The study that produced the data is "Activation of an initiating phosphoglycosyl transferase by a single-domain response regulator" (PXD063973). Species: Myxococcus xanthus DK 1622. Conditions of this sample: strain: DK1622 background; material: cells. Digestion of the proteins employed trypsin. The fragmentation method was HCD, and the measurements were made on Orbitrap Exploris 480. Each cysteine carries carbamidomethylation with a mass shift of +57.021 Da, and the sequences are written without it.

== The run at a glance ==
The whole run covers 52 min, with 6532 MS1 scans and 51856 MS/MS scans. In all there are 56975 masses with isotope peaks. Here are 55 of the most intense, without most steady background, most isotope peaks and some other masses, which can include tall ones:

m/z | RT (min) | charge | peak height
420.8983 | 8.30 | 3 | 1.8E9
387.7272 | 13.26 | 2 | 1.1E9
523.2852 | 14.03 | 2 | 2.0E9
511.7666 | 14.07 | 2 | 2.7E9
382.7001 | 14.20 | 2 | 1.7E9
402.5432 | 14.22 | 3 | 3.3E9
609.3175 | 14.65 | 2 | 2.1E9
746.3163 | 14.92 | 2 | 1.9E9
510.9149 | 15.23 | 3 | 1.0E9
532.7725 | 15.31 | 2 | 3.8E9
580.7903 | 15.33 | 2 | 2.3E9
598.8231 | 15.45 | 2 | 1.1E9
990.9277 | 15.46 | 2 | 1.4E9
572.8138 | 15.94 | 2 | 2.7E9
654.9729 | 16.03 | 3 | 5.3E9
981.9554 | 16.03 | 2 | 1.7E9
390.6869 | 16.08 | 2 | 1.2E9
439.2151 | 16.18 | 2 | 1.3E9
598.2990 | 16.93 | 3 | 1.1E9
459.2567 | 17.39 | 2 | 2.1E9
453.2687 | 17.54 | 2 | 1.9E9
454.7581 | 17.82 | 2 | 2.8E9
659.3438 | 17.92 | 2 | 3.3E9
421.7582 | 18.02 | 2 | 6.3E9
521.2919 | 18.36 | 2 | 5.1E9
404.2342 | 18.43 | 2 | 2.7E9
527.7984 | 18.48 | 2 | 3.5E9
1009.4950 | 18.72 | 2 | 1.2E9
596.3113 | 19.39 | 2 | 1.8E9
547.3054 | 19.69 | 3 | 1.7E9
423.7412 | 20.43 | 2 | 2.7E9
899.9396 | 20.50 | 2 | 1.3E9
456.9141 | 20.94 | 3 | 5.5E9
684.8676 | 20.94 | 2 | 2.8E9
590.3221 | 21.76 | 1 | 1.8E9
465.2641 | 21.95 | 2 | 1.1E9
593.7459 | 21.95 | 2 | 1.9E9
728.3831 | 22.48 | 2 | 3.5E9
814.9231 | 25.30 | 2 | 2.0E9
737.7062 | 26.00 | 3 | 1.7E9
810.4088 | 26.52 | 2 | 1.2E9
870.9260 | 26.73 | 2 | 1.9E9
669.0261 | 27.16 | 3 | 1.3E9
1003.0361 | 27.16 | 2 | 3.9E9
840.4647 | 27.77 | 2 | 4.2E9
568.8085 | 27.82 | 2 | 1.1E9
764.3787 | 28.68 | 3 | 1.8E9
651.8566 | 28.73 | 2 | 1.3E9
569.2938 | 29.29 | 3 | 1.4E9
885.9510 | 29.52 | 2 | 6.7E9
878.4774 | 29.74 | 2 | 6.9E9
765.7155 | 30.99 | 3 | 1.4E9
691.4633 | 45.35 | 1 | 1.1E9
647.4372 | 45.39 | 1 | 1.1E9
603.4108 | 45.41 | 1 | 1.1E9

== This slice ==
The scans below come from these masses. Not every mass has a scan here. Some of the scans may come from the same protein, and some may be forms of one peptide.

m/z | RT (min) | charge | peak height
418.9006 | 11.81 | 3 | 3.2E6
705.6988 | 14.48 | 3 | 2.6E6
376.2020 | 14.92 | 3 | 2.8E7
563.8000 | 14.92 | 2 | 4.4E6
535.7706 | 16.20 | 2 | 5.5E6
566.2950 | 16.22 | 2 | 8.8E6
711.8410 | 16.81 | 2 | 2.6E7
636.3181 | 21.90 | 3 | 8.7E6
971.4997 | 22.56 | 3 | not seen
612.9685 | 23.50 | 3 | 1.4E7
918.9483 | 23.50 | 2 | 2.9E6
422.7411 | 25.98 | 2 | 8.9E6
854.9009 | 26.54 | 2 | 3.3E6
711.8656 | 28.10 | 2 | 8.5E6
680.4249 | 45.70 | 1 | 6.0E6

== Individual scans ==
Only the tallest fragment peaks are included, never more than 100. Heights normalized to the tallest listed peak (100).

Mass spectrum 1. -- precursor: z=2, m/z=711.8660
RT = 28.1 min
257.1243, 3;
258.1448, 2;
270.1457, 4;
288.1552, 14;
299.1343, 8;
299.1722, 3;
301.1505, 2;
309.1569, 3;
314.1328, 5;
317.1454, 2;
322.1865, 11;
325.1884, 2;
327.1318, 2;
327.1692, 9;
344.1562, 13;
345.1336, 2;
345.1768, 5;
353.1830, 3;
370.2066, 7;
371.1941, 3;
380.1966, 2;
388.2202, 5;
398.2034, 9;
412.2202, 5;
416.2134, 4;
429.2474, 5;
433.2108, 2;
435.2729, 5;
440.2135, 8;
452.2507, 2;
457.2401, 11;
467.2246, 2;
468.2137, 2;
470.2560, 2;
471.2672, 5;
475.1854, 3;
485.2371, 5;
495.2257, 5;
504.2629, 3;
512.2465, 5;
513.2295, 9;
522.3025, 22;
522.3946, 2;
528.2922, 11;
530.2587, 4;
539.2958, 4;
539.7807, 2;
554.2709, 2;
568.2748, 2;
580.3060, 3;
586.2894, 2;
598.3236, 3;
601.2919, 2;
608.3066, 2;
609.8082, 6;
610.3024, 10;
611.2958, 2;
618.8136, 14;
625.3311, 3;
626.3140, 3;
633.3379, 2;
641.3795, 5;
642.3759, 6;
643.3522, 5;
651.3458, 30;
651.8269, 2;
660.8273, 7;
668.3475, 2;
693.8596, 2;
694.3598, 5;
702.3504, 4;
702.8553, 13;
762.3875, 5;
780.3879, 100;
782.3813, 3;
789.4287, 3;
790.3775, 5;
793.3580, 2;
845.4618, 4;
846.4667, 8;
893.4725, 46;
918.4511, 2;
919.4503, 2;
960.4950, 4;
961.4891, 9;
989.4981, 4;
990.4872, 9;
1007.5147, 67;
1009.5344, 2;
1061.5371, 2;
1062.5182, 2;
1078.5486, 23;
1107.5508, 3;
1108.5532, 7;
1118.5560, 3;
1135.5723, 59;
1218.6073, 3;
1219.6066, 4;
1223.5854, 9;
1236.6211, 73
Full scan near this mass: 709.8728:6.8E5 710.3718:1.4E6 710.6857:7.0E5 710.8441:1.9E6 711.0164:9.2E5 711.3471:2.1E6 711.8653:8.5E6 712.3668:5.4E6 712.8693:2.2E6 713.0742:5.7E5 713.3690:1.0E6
Candidate peptides:
#1 SVTGANIEESLFR (99%)
Annotation: y2+ at 322.19; y3+ at 435.27; y4+ at 522.30; y5+ at 651.35; y6+ at 780.39; y7+ at 893.47; y8+ at 1007.51; y8++ at 504.26; y9+ at 1078.55; y9++ at 539.78; y10+ at 1135.57; y11+ at 1236.62; y11++ at 618.81; y12++ at 668.35; b3+ at 288.16; b4+ at 345.18; b5+ at 416.21; b6+ at 530.26; y5-H2O+ at 633.34; y8-H2O+ at 989.50; y8-NH3+ at 990.49; y10-NH3+ at 1118.56; y11-H2O+ at 1218.61; y11-H2O++ at 609.81; y11-NH3++ at 610.30; b3-H2O+ at 270.15; b4-H2O+ at 327.17; b5-H2O+ at 398.20; b6-H2O+ at 512.25; b6-NH3+ at 513.23; b7-H2O+ at 625.33; b7-NH3+ at 626.31; a5+ at 388.22; precursor-H2O++ at 702.86; int(VTG) at 258.14; int(ANI) at 299.17; int(TGAN) at 344.16; y11-H2O+ isotope at 1219.61

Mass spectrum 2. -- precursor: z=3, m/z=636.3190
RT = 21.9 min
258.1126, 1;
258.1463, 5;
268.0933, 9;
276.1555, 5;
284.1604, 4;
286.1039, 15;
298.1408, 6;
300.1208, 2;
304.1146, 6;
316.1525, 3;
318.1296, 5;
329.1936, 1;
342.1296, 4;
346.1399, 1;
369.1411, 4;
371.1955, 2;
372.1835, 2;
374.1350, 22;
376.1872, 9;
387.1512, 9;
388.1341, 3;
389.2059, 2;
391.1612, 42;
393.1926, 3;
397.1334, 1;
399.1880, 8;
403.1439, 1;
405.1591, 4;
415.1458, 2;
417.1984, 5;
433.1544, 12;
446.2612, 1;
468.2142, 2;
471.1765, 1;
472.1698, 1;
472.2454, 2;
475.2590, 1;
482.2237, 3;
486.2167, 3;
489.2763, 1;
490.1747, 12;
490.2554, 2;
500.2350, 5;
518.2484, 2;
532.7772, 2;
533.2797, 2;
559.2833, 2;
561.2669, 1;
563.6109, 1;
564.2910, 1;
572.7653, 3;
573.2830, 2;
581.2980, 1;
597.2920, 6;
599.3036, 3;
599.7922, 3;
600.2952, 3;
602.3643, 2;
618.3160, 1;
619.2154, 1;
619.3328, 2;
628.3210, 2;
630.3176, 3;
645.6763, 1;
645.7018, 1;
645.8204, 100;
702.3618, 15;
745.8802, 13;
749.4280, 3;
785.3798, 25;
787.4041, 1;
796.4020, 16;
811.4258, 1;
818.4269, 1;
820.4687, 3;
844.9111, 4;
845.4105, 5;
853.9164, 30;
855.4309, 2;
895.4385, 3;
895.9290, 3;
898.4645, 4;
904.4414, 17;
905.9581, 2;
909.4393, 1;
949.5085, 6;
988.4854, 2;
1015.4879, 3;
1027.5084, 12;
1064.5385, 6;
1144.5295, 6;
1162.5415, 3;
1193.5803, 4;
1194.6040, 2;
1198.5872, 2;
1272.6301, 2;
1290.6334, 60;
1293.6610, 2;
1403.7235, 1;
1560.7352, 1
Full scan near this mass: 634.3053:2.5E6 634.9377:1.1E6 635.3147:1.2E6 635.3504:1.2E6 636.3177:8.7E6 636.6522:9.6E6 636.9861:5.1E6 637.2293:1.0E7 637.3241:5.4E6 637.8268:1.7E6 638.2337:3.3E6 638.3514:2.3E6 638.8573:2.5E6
Candidate peptides:
#1 VTDTSIPEDEAFRAVEK (99%)
Annotation: y2+ at 276.16; y4+ at 446.26; y5+ at 602.36; y6+ at 749.43; y7+ at 820.47; y8+ at 949.51; y8++ at 475.26; y9+ at 1064.54; y9++ at 532.78; y10+ at 1193.58; y10++ at 597.29; y11+ at 1290.63; y11++ at 645.82; y12+ at 1403.72; y12++ at 702.36; y13++ at 745.88; y14++ at 796.40; y15++ at 853.92; y16++ at 904.44; b3+ at 316.15; b4+ at 417.20; y2-H2O+ at 258.15; y11-H2O+ at 1272.63; y14-H2O++ at 787.40; y15-H2O++ at 844.91; y15-NH3++ at 845.41; y16-H2O++ at 895.44; y16-NH3++ at 895.93; b3-H2O+ at 298.14; b4-H2O+ at 399.19; b5-H2O+ at 486.22; b6-H2O+ at 599.30; a4+ at 389.21; precursor-H2O+++ at 630.32; int(DTS-H2O) at 286.10; int(TDT-H2O) at 300.12; int(DTS) at 304.11; int(TDT) at 318.13; int(PED) at 342.13; int(TDTS) at 405.16; y9++ isotope at 533.28

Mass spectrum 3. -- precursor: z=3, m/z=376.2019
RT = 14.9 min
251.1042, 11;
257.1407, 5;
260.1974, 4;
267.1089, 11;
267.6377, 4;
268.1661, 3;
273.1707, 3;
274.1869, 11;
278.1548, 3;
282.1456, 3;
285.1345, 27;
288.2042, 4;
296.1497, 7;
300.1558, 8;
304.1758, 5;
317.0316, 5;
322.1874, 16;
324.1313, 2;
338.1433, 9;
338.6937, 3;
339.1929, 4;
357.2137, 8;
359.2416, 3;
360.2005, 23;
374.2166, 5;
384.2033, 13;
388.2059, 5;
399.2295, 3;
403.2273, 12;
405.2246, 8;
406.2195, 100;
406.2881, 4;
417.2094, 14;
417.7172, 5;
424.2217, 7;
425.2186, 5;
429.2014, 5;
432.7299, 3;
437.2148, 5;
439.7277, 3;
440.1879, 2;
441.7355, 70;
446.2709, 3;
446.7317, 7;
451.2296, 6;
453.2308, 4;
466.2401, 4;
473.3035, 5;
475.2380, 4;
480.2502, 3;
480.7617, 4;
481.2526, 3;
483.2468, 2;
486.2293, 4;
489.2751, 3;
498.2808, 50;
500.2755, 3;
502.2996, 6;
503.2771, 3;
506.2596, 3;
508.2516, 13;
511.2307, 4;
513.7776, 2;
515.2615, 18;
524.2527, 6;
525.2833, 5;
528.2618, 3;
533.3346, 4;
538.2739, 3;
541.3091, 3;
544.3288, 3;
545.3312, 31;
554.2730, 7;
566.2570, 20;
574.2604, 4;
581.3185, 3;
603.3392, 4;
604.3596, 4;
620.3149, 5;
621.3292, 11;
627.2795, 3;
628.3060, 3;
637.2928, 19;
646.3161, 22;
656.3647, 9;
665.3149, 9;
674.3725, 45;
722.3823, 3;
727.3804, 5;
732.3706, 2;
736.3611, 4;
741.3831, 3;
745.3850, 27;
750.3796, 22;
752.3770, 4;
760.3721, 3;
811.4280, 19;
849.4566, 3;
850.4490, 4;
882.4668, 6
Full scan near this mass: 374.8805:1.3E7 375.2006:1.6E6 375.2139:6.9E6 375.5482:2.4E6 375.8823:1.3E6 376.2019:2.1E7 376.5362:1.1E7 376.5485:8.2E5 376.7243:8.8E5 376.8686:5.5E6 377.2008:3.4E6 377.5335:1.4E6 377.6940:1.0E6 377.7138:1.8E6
Candidate peptides:
#1 MLAHEGLEVK (99%)
Annotation: y5+ at 545.33; y5++ at 273.17; y6+ at 674.37; y7+ at 811.43; y7++ at 406.22; y8+ at 882.47; y8++ at 441.74; y9++ at 498.28; b4+ at 453.23; b7+ at 752.38; y3-H2O+ at 357.21; y6-H2O+ at 656.36; y8-H2O++ at 432.73; y9-H2O++ at 489.28; int(EGL-H2O) at 282.15; int(EGL) at 300.16; int(LAH) at 322.19; int(HEG) at 324.13; int(AHE) at 338.14; int(EGLE) at 429.20; int(HEGL) at 437.21; int(LAHE) at 451.23

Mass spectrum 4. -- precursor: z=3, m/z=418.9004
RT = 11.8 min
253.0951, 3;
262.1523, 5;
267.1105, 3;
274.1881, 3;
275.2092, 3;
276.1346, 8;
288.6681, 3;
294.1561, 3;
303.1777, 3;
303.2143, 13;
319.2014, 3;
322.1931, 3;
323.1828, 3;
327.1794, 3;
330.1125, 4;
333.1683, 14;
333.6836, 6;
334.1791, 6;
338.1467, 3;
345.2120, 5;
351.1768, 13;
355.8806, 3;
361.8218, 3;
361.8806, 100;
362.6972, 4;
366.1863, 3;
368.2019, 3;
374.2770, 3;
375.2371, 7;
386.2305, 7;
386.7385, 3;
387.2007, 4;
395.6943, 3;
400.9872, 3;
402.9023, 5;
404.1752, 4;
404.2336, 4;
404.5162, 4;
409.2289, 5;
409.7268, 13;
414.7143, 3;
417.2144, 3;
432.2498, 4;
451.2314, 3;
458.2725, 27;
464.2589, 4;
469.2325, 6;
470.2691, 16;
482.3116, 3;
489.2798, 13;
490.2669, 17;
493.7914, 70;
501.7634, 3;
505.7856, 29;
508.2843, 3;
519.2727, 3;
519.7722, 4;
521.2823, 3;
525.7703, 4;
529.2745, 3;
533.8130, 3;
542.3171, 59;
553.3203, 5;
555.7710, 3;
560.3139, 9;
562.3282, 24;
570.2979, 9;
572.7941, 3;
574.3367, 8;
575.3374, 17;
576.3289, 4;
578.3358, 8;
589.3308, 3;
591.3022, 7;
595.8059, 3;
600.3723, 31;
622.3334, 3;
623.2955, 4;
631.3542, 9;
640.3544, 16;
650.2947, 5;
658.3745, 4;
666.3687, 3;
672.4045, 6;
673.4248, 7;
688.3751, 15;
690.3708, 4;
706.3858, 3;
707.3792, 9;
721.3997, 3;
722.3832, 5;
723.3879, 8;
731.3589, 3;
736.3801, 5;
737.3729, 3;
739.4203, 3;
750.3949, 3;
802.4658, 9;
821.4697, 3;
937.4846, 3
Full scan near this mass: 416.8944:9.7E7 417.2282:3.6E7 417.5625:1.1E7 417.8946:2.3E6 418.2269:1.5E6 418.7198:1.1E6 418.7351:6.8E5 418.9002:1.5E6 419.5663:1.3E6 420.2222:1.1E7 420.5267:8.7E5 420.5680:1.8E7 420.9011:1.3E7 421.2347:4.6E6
Against scan 3, this peptide measures about 128.10 Da heavier. Moved by the same mass, divided by the ion's charge: that scan's y5+ to 673.42 (y6+ here), y6+ to 802.47 (y7+ here), y7++ to 470.27 (y8++ here), y8++ to 505.79 (y9++ here), y9++ to 562.33 (y10++ here).
Candidate peptides:
#1 MLAHEGLEVKK (90%)
Annotation: y2+ at 275.21; y3+ at 374.28; y6+ at 673.42; y7+ at 802.47; y8++ at 470.27; y9++ at 505.79; y10++ at 562.33; y10-H2O++ at 553.32

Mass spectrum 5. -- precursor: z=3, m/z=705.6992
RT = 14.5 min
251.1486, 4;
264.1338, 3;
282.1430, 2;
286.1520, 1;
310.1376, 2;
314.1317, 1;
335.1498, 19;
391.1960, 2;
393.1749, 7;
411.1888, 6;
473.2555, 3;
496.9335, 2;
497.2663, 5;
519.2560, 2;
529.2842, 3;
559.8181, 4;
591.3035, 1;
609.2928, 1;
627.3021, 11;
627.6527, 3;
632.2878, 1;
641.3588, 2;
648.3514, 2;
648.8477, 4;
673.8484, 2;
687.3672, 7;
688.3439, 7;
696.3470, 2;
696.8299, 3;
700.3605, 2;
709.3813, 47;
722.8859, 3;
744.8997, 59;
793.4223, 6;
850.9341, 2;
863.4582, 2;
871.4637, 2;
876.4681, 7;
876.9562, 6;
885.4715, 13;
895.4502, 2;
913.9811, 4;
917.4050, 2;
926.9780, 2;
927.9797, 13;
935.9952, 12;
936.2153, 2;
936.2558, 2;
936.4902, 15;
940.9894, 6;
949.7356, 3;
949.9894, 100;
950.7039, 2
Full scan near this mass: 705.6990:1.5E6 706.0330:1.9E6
Candidate peptides:
#1 TPRPRPVVSQPSDAPPSEPT (90%)
Annotation: y6+ at 627.30; b10++ at 559.82; b13++ at 709.38; b14++ at 744.90; b15++ at 793.42; b17++ at 885.47; b18++ at 949.99; y6-H2O+ at 609.29; b17-H2O++ at 876.47; b17-NH3++ at 876.96; b18-H2O++ at 940.99; int(PPS-H2O) at 264.13; int(PPS) at 282.14; int(PPSE) at 411.19

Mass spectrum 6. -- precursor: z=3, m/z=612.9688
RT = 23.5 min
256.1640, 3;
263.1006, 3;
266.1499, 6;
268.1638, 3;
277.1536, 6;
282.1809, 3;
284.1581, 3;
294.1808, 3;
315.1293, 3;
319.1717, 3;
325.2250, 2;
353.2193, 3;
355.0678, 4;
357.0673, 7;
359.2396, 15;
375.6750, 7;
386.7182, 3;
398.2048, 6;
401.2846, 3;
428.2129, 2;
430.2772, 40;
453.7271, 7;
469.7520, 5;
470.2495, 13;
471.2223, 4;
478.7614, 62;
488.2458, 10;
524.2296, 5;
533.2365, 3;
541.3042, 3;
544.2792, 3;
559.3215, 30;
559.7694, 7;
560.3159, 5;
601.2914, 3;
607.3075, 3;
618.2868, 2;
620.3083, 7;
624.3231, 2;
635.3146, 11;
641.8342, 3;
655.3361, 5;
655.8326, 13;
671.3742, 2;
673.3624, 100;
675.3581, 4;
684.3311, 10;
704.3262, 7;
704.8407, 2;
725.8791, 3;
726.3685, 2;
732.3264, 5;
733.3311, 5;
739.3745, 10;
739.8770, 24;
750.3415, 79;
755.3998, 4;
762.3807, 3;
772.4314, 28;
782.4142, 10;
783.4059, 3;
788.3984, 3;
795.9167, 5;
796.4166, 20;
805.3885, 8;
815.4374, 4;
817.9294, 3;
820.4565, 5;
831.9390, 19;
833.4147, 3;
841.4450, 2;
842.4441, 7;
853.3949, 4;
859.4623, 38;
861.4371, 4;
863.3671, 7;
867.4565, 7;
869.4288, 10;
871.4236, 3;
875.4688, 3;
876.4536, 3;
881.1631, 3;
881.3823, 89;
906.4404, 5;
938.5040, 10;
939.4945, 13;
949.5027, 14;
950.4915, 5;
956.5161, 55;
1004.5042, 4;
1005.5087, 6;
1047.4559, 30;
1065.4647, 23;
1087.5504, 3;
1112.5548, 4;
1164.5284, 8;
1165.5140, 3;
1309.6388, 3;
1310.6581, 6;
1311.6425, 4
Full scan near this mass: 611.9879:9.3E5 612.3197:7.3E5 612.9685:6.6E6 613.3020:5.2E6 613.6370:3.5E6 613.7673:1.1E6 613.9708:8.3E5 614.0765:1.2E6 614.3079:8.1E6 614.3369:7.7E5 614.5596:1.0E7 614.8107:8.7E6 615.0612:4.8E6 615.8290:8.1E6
Candidate peptides:
#1 KGTSNFDMPSVNEALAR (99%)
Annotation: y3+ at 359.24; y4+ at 430.28; y5+ at 559.32; y6+ at 673.36; y7+ at 772.43; y7++ at 386.72; y8+ at 859.46; y9+ at 956.52; y9++ at 478.76; y10+ at 1087.55; y10++ at 544.28; b5+ at 488.25; b6+ at 635.31; b7+ at 750.34; b7++ at 375.68; b8+ at 881.38; b10+ at 1065.46; b10++ at 533.24; b11+ at 1164.53; y5-H2O+ at 541.30; y7-NH3+ at 755.40; y8-H2O+ at 841.45; y8-NH3+ at 842.44; y9-H2O+ at 938.50; y9-NH3+ at 939.49; y9-H2O++ at 469.75; y9-NH3++ at 470.25; b5-NH3+ at 471.22; b6-NH3+ at 618.29; b7-H2O+ at 732.33; b8-H2O+ at 863.37; b10-H2O+ at 1047.46; b10-H2O++ at 524.23; int(ALA) at 256.16; int(FD) at 263.10; int(PSV-H2O) at 266.15; int(PSV) at 284.16; int(NEA) at 315.13; int(PSVN) at 398.20; int(NEAL) at 428.21

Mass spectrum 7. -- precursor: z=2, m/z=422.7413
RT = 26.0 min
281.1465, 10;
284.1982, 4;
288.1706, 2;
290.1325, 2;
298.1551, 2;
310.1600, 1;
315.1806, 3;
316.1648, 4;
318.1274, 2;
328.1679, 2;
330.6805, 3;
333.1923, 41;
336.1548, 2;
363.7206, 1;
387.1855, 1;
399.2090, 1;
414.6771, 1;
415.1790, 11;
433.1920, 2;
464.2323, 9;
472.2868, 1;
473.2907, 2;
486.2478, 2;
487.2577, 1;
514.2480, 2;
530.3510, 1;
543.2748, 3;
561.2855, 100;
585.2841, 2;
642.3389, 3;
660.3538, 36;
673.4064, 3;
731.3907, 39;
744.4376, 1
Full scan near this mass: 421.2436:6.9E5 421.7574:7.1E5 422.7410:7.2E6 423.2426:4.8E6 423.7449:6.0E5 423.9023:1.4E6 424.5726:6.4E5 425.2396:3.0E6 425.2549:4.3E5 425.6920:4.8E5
Candidate peptides:
#1 IAVPMWK (99%)
Annotation: y2+ at 333.19; y3+ at 464.23; y4+ at 561.29; y4++ at 281.15; y5+ at 660.35; y5++ at 330.68; y6+ at 731.39; b3+ at 284.20; y2-H2O+ at 315.18; y2-NH3+ at 316.16; y4-H2O+ at 543.27; int(MW-CO) at 290.13; int(MW) at 318.13; int(VPM) at 328.17; int(AVPM) at 399.21; int(PMW) at 415.18; int(VPMW) at 514.25

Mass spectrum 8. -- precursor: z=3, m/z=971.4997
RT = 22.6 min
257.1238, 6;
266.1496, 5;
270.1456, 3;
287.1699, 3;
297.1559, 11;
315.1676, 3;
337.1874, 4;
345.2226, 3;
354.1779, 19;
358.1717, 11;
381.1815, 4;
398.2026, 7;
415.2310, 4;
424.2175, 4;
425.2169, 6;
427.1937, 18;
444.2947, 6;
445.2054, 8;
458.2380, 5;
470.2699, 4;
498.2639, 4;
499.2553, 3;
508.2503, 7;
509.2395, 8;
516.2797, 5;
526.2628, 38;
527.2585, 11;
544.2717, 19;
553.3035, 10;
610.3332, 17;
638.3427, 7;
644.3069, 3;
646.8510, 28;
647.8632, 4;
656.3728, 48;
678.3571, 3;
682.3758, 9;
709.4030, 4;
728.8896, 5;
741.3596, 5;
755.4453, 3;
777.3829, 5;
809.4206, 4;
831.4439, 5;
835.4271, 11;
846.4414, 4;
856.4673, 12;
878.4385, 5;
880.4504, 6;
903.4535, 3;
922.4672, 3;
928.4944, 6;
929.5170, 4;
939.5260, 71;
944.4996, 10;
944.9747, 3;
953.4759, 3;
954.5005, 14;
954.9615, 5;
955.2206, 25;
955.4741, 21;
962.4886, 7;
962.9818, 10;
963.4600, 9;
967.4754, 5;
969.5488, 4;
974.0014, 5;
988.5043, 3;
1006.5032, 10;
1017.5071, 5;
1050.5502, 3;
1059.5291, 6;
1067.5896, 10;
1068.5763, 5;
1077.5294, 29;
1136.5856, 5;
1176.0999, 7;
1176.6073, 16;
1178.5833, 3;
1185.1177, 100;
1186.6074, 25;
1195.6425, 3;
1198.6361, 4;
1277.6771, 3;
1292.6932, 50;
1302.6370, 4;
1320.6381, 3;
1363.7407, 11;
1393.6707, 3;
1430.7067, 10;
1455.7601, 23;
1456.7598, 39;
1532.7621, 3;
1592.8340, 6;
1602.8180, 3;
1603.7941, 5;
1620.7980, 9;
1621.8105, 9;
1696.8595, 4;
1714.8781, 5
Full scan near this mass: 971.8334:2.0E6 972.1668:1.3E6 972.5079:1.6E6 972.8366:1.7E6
Candidate peptides:
#1 TQQSVPPAASGPAQTQAPQQPSVPDVVAR (99%)
Annotation: y3+ at 345.22; y4+ at 444.29; y6+ at 656.37; y7+ at 755.45; y9+ at 939.53; y9++ at 470.27; y10+ at 1067.59; y11+ at 1195.64; y12+ at 1292.69; y12++ at 646.85; y13+ at 1363.74; y13++ at 682.38; y15+ at 1592.83; y23++ at 1136.59; y24++ at 1185.12; b3+ at 358.17; b4+ at 445.21; b5+ at 544.27; b8+ at 809.42; b9+ at 880.45; b10+ at 967.48; b14+ at 1320.64; b17+ at 1620.80; y10-NH3+ at 1050.55; y12-NH3++ at 638.34; y24-H2O++ at 1176.10; y24-NH3++ at 1176.61; b4-H2O+ at 427.19; b5-H2O+ at 526.26; b11-H2O+ at 1006.50; b14-H2O+ at 1302.64; b16-NH3+ at 1532.76; b17-NH3+ at 1603.79; a5+ at 516.28; int(QQ) at 257.12; int(PPA) at 266.15; int(PAQ) at 297.16; int(QSV) at 315.17; int(PPAA) at 337.19; int(PQQ) at 354.18; int(PAQT) at 398.20; int(PPAAS) at 424.22; int(QAPQ) at 425.22; b17+ isotope at 1621.81

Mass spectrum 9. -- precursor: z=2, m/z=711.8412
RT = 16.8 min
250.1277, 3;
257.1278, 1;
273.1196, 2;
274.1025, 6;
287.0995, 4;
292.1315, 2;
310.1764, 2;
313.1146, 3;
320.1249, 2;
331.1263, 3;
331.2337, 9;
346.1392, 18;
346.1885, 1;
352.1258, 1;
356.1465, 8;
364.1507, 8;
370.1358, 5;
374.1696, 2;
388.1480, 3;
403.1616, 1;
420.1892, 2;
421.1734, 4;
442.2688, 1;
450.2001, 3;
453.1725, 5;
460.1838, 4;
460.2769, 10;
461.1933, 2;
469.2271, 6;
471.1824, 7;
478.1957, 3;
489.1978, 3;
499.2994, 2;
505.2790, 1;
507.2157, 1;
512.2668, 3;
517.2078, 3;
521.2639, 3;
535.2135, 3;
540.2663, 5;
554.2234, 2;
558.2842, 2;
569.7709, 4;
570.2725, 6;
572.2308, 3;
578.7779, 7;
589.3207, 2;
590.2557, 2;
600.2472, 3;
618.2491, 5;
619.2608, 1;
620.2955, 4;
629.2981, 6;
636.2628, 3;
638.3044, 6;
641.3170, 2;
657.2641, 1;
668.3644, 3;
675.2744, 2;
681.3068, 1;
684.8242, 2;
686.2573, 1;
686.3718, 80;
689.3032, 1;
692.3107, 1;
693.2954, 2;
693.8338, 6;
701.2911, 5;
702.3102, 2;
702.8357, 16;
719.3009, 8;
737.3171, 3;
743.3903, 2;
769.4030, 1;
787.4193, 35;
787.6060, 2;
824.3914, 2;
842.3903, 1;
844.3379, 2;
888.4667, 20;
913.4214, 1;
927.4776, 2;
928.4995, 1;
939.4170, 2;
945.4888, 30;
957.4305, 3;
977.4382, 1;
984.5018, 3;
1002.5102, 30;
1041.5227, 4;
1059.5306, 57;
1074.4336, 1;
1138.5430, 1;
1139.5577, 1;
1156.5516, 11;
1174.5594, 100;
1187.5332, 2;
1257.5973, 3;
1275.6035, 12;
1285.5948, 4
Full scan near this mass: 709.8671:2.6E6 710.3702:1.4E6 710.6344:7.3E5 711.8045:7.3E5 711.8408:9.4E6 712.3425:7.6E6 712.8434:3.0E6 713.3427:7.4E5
Candidate peptides:
#1 FTDGGGTTPEELAK (99%)
Annotation: y3+ at 331.23; y4+ at 460.28; y5+ at 589.32; y6+ at 686.37; y7+ at 787.42; y8+ at 888.47; y9+ at 945.49; y10+ at 1002.51; y11+ at 1059.53; y12+ at 1174.56; y13+ at 1275.60; y13++ at 638.30; b3+ at 364.15; b4+ at 421.17; b5+ at 478.20; b6+ at 535.21; b7+ at 636.26; b8+ at 737.32; y4-H2O+ at 442.27; y6-H2O+ at 668.36; y7-H2O+ at 769.40; y9-H2O+ at 927.48; y10-H2O+ at 984.50; y11-H2O+ at 1041.52; y11-H2O++ at 521.26; y12-H2O+ at 1156.55; y12-H2O++ at 578.78; y13-H2O+ at 1257.60; y13-H2O++ at 629.30; b3-H2O+ at 346.14; b4-H2O+ at 403.16; b5-H2O+ at 460.18; b6-H2O+ at 517.21; b7-H2O+ at 618.25; b8-H2O+ at 719.30; b11-H2O+ at 1074.43; a5+ at 450.20; precursor-H2O++ at 702.84; int(GGGT) at 273.12; int(TDG) at 274.10; int(DGGG) at 287.10; int(TDGG) at 331.13; int(PEE) at 356.15; int(PEEL) at 469.23; int(PEELA) at 540.27

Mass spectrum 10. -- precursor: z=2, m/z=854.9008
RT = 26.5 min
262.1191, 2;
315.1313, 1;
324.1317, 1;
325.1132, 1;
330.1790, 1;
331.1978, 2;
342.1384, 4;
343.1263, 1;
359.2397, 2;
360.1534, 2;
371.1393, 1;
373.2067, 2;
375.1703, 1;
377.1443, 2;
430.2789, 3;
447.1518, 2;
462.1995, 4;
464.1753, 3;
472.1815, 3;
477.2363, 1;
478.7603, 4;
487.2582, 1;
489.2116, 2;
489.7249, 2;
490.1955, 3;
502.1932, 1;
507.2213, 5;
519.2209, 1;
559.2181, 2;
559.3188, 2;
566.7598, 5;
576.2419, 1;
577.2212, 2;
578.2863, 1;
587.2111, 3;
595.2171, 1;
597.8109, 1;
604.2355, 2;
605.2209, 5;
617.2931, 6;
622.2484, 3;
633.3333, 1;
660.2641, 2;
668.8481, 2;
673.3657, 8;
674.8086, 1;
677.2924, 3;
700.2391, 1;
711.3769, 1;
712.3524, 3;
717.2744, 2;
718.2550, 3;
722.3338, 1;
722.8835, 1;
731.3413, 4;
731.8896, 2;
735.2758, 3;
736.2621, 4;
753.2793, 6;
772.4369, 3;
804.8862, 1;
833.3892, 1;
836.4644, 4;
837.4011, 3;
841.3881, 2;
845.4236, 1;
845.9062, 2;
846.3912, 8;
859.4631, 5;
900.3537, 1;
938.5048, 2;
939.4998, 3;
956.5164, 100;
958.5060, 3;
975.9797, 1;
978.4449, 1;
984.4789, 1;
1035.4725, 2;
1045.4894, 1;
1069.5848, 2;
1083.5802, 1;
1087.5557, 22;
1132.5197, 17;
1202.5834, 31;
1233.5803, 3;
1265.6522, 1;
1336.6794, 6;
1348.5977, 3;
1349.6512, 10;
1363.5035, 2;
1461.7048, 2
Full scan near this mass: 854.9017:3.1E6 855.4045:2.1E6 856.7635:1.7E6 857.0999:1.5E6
Compared with scan 6, the neutral mass is about 128.10 Da lighter. The peaks in common include that scan's y4+, y5+, y6+, y7+, y8+, y9+, y9++ and y10+. Shifted by that mass: scan 6's b5+ to 360.15 (b4+ here), b6+ to 507.22 (b5+ here), b7+ to 622.25 (b6+ here), b8+ to 753.28 (b7+ here).
Candidate peptides:
#1 GTSNFDMPSVNEALAR (99%)
Annotation: y3+ at 359.24; y4+ at 430.28; y5+ at 559.32; y6+ at 673.37; y7+ at 772.44; y8+ at 859.46; y9+ at 956.52; y9++ at 478.76; y10+ at 1087.56; y11+ at 1202.58; y12+ at 1349.65; b4+ at 360.15; b5+ at 507.22; b6+ at 622.25; b7+ at 753.28; y9-H2O+ at 938.50; y9-NH3+ at 939.50; b4-H2O+ at 342.14; b4-NH3+ at 343.13; b5-H2O+ at 489.21; b5-NH3+ at 490.20; b6-H2O+ at 604.24; b6-NH3+ at 605.22; b7-H2O+ at 735.28; b7-NH3+ at 736.26; precursor-H2O++ at 845.91; precursor-NH3++ at 846.39; int(NF) at 262.12; int(NEA) at 315.13; int(NFD) at 377.14; int(SNFD) at 464.18

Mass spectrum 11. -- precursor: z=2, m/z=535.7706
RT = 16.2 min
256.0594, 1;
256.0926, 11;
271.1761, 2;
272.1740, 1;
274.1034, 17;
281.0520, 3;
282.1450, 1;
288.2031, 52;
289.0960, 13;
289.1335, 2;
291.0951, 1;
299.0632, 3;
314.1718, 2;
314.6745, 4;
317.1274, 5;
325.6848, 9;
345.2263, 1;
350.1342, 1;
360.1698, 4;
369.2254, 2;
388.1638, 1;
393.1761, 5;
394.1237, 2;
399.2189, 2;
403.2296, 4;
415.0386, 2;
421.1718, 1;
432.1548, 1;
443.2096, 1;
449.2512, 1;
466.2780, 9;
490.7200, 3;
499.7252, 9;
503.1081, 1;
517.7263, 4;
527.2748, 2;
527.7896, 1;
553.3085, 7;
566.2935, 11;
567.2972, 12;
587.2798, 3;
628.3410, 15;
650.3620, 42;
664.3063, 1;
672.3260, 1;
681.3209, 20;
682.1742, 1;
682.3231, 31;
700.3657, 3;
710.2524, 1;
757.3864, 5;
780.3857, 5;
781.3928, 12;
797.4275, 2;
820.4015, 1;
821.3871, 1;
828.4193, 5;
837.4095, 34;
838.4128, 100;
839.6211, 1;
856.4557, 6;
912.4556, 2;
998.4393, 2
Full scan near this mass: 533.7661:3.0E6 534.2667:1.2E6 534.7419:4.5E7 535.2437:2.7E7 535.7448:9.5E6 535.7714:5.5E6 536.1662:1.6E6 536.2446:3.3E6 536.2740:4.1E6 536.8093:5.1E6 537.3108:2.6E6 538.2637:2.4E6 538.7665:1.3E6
Candidate peptides:
#1 ASDFPSPPPR (90%)
Annotation: y2+ at 272.17; y3+ at 369.23; y4+ at 466.28; y5+ at 553.31; y6+ at 650.36; y6++ at 325.68; y7+ at 797.43; y7++ at 399.22; y8+ at 912.46; b3+ at 274.10; b4+ at 421.17; y4-NH3+ at 449.25; b3-H2O+ at 256.09; a4+ at 393.18; int(PSP) at 282.15; int(SDF) at 350.13
Probably co-isolated: ACGVDYDIR/2 at m/z 534.75, with y2+ at 288.20; b3+ at 289.10; b4+ at 388.16; y3+ at 403.23; y4+ at 566.29; y5+ at 681.32; y6+ at 780.39; y7+ at 837.41

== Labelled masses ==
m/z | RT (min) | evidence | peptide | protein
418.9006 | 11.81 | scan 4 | MLAHEGLEVKK | Peptidase C39 domain-containing protein (Q1DG25)
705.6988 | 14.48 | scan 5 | TPRPRPVVSQPSDAPPSEPT | Uncharacterized protein (Q1D088)
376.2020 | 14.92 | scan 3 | MLAHEGLEVK | Peptidase C39 domain-containing protein (Q1DG25)
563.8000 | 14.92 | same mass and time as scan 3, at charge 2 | MLAHEGLEVK | Peptidase C39 domain-containing protein (Q1DG25)
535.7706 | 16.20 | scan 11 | ASDFPSPPPR | Uncharacterized protein (Q1D088)
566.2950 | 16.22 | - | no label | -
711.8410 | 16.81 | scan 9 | FTDGGGTTPEELAK | Peptidase C39 domain-containing protein (Q1DG25)
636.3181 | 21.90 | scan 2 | VTDTSIPEDEAFRAVEK | Deoxyhypusine synthase family protein (Q1DBP3)
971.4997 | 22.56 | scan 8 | TQQSVPPAASGPAQTQAPQQPSVPDVVAR | Peptidase C39 domain-containing protein (Q1DG25)
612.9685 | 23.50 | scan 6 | KGTSNFDMPSVNEALAR | Peptidase C39 domain-containing protein (Q1DG25)
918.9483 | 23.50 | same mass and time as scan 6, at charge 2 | KGTSNFDMPSVNEALAR | Peptidase C39 domain-containing protein (Q1DG25)
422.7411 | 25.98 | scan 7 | IAVPMWK | Deoxyhypusine synthase family protein (Q1DBP3)
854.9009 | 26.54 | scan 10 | GTSNFDMPSVNEALAR | Peptidase C39 domain-containing protein (Q1DG25)
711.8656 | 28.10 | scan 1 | SVTGANIEESLFR | Deoxyhypusine synthase family protein (Q1DBP3)
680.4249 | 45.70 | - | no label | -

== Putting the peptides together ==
- Scans 1, 2 and 7: 3 peptides of Deoxyhypusine synthase family protein (MXAN_1678, Q1DBP3). These scans cover residues 71-83 and 115-138 of its 340 residues.
- Scans 3, 4, 6, 8, 9 and 10: 6 peptides of Peptidase C39 domain-containing protein (MXAN_0115, Q1DG25). These scans cover residues 29-57 and 110-150 of its 268 residues.
- Scans 5 and 11: 2 peptides of Uncharacterized protein (MXAN_5798, Q1D088). These scans cover residues 143-152 and 163-182 of its 382 residues.